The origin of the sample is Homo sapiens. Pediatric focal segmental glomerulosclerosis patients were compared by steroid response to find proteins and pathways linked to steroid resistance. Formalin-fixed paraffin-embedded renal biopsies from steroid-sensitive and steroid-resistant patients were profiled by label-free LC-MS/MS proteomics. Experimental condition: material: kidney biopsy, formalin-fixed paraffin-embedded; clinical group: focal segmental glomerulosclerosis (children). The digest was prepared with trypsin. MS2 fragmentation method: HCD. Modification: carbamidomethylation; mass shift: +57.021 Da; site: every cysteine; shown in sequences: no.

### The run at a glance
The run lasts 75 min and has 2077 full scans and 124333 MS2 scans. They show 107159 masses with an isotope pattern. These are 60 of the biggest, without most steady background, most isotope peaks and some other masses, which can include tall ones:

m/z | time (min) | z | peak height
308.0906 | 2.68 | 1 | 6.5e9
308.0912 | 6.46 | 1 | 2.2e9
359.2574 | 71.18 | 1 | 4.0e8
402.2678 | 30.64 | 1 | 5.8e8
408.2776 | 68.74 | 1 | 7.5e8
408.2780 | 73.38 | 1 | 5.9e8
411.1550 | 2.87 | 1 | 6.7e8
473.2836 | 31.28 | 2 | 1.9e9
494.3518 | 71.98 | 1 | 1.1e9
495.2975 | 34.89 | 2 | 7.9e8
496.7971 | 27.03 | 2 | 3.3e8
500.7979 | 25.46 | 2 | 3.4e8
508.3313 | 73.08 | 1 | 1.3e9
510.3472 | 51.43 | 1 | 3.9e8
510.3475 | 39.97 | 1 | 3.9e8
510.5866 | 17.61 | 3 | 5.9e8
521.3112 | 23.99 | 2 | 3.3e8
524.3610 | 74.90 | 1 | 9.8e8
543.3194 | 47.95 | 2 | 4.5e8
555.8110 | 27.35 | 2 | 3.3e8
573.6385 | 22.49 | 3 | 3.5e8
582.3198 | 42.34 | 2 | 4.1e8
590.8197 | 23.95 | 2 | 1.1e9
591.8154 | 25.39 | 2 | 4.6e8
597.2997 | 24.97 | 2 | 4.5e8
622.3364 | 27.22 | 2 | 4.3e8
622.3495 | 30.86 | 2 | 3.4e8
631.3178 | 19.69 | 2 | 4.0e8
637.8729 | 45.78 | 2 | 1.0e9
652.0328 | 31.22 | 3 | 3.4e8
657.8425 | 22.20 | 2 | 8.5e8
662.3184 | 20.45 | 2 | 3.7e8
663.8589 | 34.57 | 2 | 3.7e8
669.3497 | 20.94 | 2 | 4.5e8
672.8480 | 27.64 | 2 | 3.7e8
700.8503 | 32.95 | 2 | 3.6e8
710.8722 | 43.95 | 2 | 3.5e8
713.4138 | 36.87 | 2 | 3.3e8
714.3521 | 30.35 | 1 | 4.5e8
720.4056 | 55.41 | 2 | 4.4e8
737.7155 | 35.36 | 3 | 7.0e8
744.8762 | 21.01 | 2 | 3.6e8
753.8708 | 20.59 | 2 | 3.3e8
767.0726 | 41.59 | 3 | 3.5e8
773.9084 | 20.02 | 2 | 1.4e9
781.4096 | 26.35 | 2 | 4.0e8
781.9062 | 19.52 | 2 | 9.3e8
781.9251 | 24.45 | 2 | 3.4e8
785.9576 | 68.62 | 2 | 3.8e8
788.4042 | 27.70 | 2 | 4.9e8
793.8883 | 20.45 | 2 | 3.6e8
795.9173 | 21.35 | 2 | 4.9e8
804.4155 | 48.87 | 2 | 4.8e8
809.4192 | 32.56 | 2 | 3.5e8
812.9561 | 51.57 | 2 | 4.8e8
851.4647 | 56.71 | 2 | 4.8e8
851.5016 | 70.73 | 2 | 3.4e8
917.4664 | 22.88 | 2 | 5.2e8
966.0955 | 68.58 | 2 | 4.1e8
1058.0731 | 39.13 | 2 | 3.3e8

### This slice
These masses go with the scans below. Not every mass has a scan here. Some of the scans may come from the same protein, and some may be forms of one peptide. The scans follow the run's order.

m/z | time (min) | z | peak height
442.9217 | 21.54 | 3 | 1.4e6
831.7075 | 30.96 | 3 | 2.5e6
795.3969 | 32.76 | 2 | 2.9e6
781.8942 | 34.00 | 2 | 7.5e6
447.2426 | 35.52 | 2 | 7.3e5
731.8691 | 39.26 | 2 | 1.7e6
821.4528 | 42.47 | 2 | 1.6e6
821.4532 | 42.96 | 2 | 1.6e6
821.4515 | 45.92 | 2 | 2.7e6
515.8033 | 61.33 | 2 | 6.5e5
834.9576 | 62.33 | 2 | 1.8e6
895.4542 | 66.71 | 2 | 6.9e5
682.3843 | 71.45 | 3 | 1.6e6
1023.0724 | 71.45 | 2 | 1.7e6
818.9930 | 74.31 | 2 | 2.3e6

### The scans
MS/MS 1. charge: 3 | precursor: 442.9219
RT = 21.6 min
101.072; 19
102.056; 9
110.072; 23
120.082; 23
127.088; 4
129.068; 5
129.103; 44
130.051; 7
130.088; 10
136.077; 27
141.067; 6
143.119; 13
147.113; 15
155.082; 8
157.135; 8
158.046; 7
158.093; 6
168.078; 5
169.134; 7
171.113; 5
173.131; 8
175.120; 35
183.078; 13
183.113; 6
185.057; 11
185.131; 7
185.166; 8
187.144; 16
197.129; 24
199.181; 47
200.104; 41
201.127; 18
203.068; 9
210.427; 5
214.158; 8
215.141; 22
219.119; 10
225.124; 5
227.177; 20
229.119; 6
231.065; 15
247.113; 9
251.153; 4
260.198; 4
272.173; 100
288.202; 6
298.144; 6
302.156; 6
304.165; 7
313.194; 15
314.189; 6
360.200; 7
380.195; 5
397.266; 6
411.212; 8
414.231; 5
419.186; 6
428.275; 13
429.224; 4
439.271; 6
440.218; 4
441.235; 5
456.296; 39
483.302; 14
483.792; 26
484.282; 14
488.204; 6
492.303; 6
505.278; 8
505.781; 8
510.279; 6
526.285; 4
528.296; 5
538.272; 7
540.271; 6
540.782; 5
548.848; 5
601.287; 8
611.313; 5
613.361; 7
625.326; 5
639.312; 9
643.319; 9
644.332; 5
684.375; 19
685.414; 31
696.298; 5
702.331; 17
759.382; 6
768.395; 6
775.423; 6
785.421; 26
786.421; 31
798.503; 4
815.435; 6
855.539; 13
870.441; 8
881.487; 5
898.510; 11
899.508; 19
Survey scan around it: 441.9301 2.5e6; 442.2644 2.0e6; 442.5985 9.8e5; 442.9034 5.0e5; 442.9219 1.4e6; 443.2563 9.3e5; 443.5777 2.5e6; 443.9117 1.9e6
Peak labels: 157.14 is a2; 158.09 is y1-NH3; 175.12 is y1; 185.13 is b2; 214.16 is a3; 272.17 is y2; 439.27 is y4-NH3; 456.30 is y4
First choice: ALGTAADLGTLAPR (very likely, 90%)
From: Leukocyte receptor cluster member 9 (LENG9, Q96B70)

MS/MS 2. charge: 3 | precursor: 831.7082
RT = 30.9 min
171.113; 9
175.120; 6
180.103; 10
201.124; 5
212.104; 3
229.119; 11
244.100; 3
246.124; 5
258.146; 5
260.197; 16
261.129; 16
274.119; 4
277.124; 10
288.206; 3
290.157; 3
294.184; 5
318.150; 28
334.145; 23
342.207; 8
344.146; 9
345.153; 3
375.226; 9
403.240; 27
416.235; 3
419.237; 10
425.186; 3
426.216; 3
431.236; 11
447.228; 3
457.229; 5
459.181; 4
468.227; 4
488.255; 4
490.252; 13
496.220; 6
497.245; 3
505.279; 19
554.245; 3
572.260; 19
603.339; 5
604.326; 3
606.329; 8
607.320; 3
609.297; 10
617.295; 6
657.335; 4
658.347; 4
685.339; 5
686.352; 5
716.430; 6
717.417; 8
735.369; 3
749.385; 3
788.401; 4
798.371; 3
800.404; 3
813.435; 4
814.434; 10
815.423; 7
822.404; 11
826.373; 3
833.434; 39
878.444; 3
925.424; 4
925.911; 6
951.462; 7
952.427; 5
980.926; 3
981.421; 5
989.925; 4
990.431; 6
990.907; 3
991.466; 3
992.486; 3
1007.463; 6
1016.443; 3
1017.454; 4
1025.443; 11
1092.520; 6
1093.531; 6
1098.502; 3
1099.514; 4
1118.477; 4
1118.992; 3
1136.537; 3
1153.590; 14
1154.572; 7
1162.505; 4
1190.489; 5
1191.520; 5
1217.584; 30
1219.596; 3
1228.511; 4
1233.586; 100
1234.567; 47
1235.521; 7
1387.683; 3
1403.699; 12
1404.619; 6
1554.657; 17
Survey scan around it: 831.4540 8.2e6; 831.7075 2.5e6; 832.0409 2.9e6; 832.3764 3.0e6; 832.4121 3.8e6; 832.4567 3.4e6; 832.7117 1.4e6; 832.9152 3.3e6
Peak labels: 171.11 is b2; 258.15 is b3; 294.18 is y2; 426.22 is b4-H2O; 488.26 is y4-NH3; 497.25 is b5-H2O; 505.28 is y4; 606.33 is y5; 735.37 is y6; 822.40 is y7; 980.93 is y17-H2O^2; 981.42 is y17-NH3^2; 989.93 is y17^2; 990.43 is y17^2 isotope; 1016.44 is y18-H2O^2; 1025.44 is y18^2; 1098.50 is y9; 1099.51 is y9 isotope; 1118.48 is y19^2; 1190.49 is y21^2; 1554.66 is y13
First choice: LGSWAETGHPDDEFESETPNFK (very likely, 90%)
From: Glycine N-acyltransferase-like protein 1 (GLYATL1, Q969I3)

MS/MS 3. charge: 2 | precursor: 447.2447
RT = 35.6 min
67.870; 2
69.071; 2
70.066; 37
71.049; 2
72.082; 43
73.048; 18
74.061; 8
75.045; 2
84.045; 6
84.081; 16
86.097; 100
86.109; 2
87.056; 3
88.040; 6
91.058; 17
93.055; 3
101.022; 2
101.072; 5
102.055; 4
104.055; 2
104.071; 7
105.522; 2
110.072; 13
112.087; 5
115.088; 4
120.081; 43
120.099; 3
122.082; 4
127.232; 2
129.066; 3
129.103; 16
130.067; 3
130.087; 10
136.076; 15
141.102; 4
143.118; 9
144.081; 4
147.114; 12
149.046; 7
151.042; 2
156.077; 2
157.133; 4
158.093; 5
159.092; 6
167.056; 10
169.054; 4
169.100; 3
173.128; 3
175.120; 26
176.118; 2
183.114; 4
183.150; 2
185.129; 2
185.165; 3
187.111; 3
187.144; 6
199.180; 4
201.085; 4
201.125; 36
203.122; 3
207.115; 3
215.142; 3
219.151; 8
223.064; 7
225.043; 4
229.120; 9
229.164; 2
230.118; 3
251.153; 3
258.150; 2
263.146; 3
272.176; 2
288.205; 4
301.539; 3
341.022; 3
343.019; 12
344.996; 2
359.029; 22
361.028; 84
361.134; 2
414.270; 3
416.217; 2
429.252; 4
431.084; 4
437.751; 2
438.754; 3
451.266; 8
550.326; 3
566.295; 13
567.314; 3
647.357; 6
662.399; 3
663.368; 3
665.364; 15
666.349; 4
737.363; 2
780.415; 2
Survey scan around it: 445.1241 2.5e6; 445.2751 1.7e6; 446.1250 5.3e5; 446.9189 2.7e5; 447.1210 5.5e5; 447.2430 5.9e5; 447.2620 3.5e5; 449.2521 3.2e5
Peak labels: 72.08 is V immonium; 86.10 is L/I immonium; 88.04 is a1; 112.09 is R-NH3 immonium; 136.08 is Y immonium; 158.09 is y1-NH3; 175.12 is y1; 201.13 is a2; 229.12 is b2; 288.21 is y2; 451.27 is y3; 566.30 is y4; 647.36 is y5-H2O; 665.36 is y5
First choice: DLVDYLR (very likely, 95%)
From: Serine palmitoyltransferase 3 (SPTLC3, Q9NUV7)

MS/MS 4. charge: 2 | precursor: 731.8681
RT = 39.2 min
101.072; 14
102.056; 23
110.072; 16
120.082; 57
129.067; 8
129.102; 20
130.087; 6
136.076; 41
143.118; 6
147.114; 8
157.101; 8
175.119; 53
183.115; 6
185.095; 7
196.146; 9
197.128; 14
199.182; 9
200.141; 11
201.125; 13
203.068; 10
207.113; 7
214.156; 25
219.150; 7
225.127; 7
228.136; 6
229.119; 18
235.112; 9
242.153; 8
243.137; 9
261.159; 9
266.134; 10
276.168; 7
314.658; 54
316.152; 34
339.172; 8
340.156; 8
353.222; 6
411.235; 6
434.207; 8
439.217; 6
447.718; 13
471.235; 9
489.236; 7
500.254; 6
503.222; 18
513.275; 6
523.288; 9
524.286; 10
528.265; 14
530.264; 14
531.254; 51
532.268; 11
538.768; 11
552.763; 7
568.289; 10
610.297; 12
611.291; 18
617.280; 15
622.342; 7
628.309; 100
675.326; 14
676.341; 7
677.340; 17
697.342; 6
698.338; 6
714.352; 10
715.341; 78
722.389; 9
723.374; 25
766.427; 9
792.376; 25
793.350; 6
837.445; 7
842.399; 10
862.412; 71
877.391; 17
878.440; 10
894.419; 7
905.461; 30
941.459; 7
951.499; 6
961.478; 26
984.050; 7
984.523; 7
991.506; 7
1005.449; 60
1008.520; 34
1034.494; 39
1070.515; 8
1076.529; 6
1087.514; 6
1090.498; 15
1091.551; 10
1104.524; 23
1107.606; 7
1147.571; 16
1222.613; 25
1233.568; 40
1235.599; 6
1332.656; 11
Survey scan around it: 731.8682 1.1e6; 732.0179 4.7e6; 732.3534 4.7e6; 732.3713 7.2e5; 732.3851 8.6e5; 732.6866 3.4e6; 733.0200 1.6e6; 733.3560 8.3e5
Peak labels: 101.07 is Q immonium; 102.06 is E immonium; 175.12 is y1; 203.07 is b2; 276.17 is y2; 316.15 is b3; 677.34 is y5; 792.38 is y6; 905.46 is y7; 1034.49 is y8; 1147.57 is y9
First choice: SDLLELDCQLTR (very likely, 90%)
From: Lysophospholipase D GDPD3 (GDPD3, Q7L5L3)
Probable co-eluting peptide: YGGLHFSDQVEVFSPPGSDR, charge 3, m/z 732.02; its peaks: 531.25 is y5; 628.31 is y6; 675.33 is b6; 715.34 is y7; 862.41 is y8; 877.39 is b8; 961.48 is y9; 1005.45 is b9

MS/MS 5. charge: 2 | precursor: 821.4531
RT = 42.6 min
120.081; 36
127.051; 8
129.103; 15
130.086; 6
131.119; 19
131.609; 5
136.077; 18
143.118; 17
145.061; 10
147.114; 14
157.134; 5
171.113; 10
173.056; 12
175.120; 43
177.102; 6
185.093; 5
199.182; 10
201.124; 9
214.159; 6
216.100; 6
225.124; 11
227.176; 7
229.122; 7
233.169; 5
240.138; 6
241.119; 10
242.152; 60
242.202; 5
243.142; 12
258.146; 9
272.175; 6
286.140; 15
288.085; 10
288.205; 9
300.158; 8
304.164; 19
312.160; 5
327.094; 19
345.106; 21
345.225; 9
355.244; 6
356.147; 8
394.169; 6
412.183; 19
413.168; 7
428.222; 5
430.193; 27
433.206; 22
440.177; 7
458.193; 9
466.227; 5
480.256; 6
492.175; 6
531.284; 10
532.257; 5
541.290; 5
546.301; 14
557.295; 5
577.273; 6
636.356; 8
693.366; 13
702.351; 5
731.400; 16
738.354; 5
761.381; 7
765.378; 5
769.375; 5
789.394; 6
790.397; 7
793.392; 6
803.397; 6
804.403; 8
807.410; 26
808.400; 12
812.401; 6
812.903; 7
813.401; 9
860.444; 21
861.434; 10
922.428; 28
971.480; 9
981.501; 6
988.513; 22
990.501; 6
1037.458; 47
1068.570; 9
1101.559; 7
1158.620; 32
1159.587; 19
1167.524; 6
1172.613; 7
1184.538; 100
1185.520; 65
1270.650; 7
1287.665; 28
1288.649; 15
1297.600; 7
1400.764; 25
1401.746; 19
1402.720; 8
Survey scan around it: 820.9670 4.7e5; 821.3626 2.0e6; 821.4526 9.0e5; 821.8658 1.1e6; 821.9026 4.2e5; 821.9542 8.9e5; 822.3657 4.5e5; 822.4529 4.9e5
Peak labels: 175.12 is y1; 214.16 is a2; 225.12 is b2-NH3; 240.14 is internal-SLG-H2O; 242.15 is b2; 258.15 is internal-SLG; 288.21 is y2; 300.16 is internal-IQ(deam)G; 345.23 is y3; 531.28 is y5; 541.29 is b5; 731.40 is y7; 860.44 is y8; 971.48 is y9-NH3; 981.50 is b9-NH3; 988.51 is y9; 1158.62 is y11; 1270.65 is y12-NH3; 1287.67 is y12; 1400.76 is y13
First choice: LQIQ(deam)GLQESLGEGIR (near certain, 98%)
From: Glycine N-acyltransferase-like protein 1 (GLYATL1, Q969I3)

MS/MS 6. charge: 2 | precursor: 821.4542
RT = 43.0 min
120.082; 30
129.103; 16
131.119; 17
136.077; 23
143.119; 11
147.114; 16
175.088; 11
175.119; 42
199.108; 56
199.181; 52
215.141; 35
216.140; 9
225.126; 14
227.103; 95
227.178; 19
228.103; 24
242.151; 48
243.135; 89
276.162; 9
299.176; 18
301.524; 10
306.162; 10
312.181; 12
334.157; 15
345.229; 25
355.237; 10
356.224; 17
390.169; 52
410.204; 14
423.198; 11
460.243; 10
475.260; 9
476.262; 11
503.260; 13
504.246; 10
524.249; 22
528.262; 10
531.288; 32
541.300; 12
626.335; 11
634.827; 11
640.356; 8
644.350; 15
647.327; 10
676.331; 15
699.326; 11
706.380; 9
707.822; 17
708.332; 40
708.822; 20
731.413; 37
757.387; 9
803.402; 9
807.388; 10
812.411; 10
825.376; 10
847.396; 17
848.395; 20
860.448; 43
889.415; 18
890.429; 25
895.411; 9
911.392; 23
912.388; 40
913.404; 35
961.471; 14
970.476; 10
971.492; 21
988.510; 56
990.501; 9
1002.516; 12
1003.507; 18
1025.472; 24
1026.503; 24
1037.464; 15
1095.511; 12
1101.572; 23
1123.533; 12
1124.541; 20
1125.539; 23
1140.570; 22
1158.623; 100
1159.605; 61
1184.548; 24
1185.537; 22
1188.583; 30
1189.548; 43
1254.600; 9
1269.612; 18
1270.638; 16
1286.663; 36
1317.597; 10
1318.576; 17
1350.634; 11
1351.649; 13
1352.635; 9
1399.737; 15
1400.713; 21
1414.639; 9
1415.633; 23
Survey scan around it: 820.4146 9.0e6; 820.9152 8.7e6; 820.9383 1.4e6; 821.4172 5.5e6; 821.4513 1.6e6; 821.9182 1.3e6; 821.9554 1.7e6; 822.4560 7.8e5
The same precursor as scan 5 and at about the same time. A modification may sit on another residue here, which would move the fragments between the two sites. Shared peaks include that scan's b5, y1, y3, y5, y7, y8, y9 and y11.
Peak labels: 175.12 is y1; 215.14 is a2; 225.13 is b2-H2O; 243.14 is b2; 345.23 is y3; 356.22 is b3; 531.29 is y5; 541.30 is b5; 634.83 is y12-H2O^2; 731.41 is y7; 860.45 is y8; 970.48 is y9-H2O; 971.49 is y9-NH3; 988.51 is y9; 1101.57 is y10; 1158.62 is y11; 1286.66 is y12; 1399.74 is y13
First choice: LQ(deam)IQGLQESLGEGIR (likely, 75%); alternatively LQIQ(deam)GLQESLGEGIR (long shot, 15%)
The peaks do not settle the modification site.
From: Glycine N-acyltransferase-like protein 1 (GLYATL1, Q969I3)

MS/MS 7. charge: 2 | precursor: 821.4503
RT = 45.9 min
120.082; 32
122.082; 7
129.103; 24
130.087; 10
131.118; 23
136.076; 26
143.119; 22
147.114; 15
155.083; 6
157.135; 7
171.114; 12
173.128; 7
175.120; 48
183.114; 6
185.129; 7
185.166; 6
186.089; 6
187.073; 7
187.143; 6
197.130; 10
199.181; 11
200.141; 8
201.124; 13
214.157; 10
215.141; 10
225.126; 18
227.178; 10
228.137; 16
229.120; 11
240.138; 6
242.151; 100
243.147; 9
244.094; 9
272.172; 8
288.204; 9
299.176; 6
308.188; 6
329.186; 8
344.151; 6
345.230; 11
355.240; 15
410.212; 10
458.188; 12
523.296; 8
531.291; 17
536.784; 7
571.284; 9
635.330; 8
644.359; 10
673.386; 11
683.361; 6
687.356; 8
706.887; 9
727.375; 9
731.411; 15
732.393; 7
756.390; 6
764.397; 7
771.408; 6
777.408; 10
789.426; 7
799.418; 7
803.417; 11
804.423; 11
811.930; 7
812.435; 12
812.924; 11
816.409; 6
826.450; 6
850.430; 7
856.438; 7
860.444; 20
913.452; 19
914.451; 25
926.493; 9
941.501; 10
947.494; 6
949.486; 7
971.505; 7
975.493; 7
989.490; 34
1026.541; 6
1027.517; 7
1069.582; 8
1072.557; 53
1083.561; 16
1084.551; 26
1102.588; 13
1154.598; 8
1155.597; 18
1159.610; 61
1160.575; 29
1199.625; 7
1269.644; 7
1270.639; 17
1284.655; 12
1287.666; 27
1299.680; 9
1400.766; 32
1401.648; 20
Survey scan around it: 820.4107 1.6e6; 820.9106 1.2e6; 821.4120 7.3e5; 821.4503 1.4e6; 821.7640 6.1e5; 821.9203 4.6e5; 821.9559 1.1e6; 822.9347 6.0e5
The same precursor as scan 5, but 3 min later. A modification may sit on another residue here, which would move the fragments between the two sites. The peaks in common include that scan's y1, y2, y3, y5, y7, y8, y12 and y13.
Peak labels: 175.12 is y1; 214.16 is a2; 225.13 is b2-NH3; 242.15 is b2; 244.09 is internal-GEG; 288.20 is y2; 299.18 is internal-IQG; 345.23 is y3; 355.24 is b3; 523.30 is b5-NH3; 531.29 is y5; 635.33 is y12-H2O^2; 731.41 is y7; 756.39 is y14-NH3^2; 812.44 is precursor-H2O^2; 812.92 is precursor-NH3^2; 860.44 is y8; 971.51 is y9-H2O; 989.49 is y9; 1084.55 is y10-H2O; 1102.59 is y10; 1159.61 is y11; 1269.64 is y12-H2O; 1270.64 is y12-NH3; 1287.67 is y12; 1400.77 is y13
First choice: LQIQGLQ(deam)ESLGEGIR (near certain, 99%)
From: Glycine N-acyltransferase-like protein 1 (GLYATL1, Q969I3)

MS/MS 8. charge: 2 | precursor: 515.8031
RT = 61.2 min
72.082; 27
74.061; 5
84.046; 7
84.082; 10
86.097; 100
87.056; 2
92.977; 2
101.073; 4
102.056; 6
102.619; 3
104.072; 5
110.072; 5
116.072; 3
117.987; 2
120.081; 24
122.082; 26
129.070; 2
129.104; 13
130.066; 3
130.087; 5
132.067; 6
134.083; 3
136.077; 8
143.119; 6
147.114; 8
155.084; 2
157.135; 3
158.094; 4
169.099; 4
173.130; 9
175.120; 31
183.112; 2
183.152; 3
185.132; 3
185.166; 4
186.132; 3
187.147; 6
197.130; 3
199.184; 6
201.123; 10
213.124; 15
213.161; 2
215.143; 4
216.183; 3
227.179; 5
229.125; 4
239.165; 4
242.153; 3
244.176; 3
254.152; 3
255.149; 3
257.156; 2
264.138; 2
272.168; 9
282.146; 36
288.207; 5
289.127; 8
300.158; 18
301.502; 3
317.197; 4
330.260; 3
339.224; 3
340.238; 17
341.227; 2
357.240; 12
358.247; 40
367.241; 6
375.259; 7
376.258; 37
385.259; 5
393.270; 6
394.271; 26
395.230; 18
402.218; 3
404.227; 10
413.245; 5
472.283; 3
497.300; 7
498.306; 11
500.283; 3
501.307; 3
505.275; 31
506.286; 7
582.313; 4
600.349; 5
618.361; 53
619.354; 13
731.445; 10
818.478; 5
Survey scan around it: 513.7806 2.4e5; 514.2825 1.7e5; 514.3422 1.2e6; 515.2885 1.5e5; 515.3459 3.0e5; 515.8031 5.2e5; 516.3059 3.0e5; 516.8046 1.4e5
Peak labels: 74.06 is T immonium; 86.10 is L/I immonium; 158.09 is y1-NH3; 173.13 is internal-SI-CO; 175.12 is y1; 183.11 is internal-SI-H2O; 185.13 is a2; 201.12 is internal-SI; 213.12 is b2; 227.18 is internal-IL; 282.15 is b3-H2O; 300.16 is b3; 317.20 is y3; 395.23 is b4-H2O; 404.23 is y4; 413.25 is b4; 505.28 is y5; 600.35 is y6-H2O; 618.36 is y6; 731.45 is y7; 818.48 is y8
First choice: (fo)-LASILTSAAR (very likely, 90%)
From: Bifunctional coenzyme A synthase (COASY, Q13057)

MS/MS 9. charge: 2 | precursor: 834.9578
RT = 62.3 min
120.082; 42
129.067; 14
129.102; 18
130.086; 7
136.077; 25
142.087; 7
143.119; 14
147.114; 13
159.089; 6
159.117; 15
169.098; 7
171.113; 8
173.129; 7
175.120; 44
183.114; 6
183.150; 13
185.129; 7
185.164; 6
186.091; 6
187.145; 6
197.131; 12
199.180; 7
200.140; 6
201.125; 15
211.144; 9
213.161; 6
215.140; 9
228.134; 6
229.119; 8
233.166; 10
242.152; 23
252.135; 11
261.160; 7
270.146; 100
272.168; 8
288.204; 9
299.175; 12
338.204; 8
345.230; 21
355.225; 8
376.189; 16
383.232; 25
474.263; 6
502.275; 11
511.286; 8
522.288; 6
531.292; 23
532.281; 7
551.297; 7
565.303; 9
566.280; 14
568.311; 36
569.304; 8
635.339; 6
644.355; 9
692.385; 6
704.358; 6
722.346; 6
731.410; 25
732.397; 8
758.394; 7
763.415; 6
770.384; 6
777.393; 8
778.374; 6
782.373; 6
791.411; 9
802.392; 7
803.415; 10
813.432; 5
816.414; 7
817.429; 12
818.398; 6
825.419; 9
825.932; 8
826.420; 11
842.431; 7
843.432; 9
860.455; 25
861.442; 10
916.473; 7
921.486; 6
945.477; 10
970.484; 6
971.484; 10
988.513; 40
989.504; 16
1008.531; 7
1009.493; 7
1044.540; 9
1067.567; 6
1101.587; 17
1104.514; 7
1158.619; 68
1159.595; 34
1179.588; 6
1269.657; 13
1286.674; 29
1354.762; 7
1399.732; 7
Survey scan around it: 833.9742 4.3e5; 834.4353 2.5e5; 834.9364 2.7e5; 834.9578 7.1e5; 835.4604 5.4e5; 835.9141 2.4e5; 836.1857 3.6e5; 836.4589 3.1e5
Compared with scan 5, this peptide measures about 27.01 Da heavier. Shared peaks include scan 5's y1, y2, y3, y5, y7, y8, y9 and y11. Moved by the same mass: that scan's b5 to 568.31.
Peak labels: 142.09 is b1; 143.12 is internal-GL-CO; 171.11 is internal-GL; 173.13 is internal-SL-CO; 175.12 is y1; 183.11 is internal-SL-H2O; 201.13 is internal-SL; 242.15 is a2; 252.14 is b2-H2O; 270.15 is b2; 288.20 is y2; 299.18 is internal-IQG; 345.23 is y3; 383.23 is b3; 474.26 is y4; 511.29 is b4; 531.29 is y5; 551.30 is y10^2; 568.31 is b5; 731.41 is y7; 842.43 is y8-H2O; 843.43 is y8-NH3; 860.46 is y8; 921.49 is b8-NH3; 970.48 is y9-H2O; 971.48 is y9-NH3; 988.51 is y9; 1101.59 is y10; 1158.62 is y11; 1269.66 is y12-NH3; 1286.67 is y12
First choice: (fo)-LQIQGLQESLGEGIR (very likely, 90%)
From: Glycine N-acyltransferase-like protein 1 (GLYATL1, Q969I3)

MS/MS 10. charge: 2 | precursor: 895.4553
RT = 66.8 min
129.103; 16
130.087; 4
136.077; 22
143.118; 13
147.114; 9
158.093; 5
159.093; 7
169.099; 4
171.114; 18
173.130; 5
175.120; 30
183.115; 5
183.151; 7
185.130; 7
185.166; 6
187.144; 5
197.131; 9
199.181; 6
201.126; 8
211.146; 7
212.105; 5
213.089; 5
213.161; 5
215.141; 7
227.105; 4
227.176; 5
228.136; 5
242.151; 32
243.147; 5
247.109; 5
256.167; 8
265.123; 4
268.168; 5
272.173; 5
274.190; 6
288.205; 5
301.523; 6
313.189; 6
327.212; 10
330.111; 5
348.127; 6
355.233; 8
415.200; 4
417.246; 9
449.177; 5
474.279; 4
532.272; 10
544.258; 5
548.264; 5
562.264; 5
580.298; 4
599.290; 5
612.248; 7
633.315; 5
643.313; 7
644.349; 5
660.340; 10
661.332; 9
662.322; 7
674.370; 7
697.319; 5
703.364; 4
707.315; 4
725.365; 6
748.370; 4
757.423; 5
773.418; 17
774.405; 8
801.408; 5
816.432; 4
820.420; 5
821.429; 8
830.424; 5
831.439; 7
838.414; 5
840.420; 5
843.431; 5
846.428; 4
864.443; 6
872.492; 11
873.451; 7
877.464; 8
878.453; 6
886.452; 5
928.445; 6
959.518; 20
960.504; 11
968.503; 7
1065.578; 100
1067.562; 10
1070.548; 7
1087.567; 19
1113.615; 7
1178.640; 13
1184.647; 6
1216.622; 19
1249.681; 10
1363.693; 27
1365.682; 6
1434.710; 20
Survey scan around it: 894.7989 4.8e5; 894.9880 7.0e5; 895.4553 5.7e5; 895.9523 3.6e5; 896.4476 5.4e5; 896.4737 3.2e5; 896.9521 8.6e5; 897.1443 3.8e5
Peak labels: 136.08 is Y immonium; 158.09 is y1-NH3; 175.12 is y1; 247.11 is b2-H2O; 265.12 is b2; 274.19 is y2; 674.37 is y6; 707.32 is b6-H2O; 886.45 is precursor-H2O^2; 968.50 is y8; 1065.58 is y9; 1178.64 is y10; 1249.68 is y11
First choice: YTEM(ox)ALPFFSLAEVR (near certain, 99%)
From: Myogenesis-regulating glycosidase (MYORG, Q6NSJ0)

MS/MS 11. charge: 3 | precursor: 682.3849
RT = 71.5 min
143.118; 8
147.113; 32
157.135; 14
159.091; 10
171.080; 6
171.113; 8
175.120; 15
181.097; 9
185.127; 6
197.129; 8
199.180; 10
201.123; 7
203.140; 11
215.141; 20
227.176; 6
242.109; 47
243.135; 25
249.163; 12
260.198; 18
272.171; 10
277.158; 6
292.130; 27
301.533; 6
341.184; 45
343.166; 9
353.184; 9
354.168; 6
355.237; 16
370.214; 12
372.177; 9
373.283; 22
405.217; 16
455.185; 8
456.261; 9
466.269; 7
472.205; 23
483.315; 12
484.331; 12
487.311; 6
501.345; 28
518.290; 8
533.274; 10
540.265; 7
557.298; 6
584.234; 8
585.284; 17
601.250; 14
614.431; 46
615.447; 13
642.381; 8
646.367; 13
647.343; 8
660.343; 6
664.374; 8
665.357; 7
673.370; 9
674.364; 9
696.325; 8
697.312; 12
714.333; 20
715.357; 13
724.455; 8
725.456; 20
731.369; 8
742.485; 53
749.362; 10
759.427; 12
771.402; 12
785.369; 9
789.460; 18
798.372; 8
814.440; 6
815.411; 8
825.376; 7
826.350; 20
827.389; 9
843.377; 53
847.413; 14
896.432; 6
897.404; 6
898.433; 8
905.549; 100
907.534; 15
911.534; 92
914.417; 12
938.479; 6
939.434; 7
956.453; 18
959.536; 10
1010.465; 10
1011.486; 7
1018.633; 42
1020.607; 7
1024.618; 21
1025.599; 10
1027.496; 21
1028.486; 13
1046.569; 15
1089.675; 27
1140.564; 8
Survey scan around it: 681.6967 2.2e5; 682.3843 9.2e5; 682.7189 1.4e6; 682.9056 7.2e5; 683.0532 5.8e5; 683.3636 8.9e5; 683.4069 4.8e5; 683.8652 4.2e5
Peak labels: 147.11 is y1; 157.14 is internal-LA-CO; 185.13 is internal-LA; 199.18 is internal-LL-CO; 215.14 is a2; 227.18 is internal-LL; 243.14 is b2; 260.20 is y2; 277.16 is internal-LY; 292.13 is internal-YQ; 354.17 is internal-LEE-H2O; 355.24 is internal-IQL; 372.18 is internal-LEE; 373.28 is y3; 405.22 is internal-LYQ; 455.19 is b4-NH3; 472.21 is b4; 501.35 is y4; 533.27 is internal-YQIQ; 557.30 is a5; 585.28 is b5; 614.43 is y5; 696.33 is b6-H2O; 697.31 is b6-NH3; 714.33 is b6; 725.46 is y6-NH3; 742.49 is y6; 825.38 is b7-H2O; 826.35 is b7-NH3; 843.38 is b7; 905.55 is y7; 939.43 is b8-NH3; 956.45 is b8; 1010.47 is b9-NH3; 1018.63 is y8; 1027.50 is b9; 1089.68 is y9
First choice: LENDLEELALYQIQLLK (near certain, 99%)
From: Bifunctional coenzyme A synthase (COASY, Q13057)

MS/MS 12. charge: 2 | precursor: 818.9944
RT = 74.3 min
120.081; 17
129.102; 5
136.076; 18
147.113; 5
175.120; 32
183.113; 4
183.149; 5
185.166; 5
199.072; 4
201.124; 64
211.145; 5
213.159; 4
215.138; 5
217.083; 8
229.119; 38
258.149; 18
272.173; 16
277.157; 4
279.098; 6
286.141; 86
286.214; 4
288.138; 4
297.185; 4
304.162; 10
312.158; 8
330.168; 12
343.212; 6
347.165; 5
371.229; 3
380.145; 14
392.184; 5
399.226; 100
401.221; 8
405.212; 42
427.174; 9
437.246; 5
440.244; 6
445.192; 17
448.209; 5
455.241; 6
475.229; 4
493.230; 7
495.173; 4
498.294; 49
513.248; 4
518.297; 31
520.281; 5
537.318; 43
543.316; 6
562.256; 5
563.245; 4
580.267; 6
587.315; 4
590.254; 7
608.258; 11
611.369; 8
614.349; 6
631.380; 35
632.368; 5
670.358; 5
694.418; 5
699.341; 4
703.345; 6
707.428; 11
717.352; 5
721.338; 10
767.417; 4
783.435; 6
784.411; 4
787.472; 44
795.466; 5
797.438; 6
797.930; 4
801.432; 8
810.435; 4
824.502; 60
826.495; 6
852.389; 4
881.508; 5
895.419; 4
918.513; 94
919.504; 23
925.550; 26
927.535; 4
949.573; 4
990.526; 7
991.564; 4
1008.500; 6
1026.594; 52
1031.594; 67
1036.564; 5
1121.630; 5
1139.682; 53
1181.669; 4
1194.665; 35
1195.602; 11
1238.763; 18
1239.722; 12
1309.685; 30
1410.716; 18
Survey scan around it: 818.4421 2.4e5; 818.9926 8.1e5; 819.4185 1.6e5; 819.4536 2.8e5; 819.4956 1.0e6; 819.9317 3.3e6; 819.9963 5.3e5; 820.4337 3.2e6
Peak labels: 175.12 is y1; 258.15 is a3; 272.17 is y2; 286.14 is b3; 343.21 is y3; 371.23 is a4; 399.23 is b4; 498.29 is b5; 611.37 is b6; 694.42 is b7-H2O; 795.47 is b8-H2O; 824.50 is y8; 925.55 is y9; 1026.59 is y10; 1139.68 is y11; 1181.67 is b12; 1238.76 is y12
First choice: (fo)-SGLLVLTTPLASLAPR (likely, 80%)
From: Bifunctional coenzyme A synthase (COASY, Q13057), if the peptide is right

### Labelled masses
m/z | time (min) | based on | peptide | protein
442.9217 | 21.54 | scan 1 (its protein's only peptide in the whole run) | ALGTAADLGTLAPR | LENG9 (rests on one peptide)
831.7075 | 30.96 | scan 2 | LGSWAETGHPDDEFESETPNFK | GLYATL1
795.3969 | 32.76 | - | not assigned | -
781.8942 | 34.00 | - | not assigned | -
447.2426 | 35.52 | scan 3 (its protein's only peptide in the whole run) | DLVDYLR | SPTLC3 (rests on one peptide)
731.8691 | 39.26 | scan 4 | SDLLELDCQLTR | GDPD3
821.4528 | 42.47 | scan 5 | LQIQ(deam)GLQESLGEGIR | GLYATL1
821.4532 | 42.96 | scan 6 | LQ(deam)IQGLQESLGEGIR (site uncertain) | GLYATL1
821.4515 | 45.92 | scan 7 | LQIQGLQ(deam)ESLGEGIR | GLYATL1
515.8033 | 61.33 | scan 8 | (fo)-LASILTSAAR | COASY
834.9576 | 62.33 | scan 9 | (fo)-LQIQGLQESLGEGIR | GLYATL1
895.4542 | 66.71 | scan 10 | YTEM(ox)ALPFFSLAEVR | MYORG
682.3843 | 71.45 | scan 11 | LENDLEELALYQIQLLK | COASY
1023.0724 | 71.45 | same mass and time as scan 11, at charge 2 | LENDLEELALYQIQLLK | COASY
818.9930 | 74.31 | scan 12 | (fo)-SGLLVLTTPLASLAPR (uncertain) | COASY, if the peptide is right

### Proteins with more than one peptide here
- Scans 2, 5, 6, 7 and 9: 2 peptides of Glycine N-acyltransferase-like protein 1 (GLYATL1, Q969I3). These scans cover residues 101-115 and 149-170 of its 302 residues.
- Scans 8 and 11: 2 peptides of Bifunctional coenzyme A synthase (COASY, Q13057). These scans cover residues 22-31 and 303-319 of its 564 residues. Scan 12 may belong here too.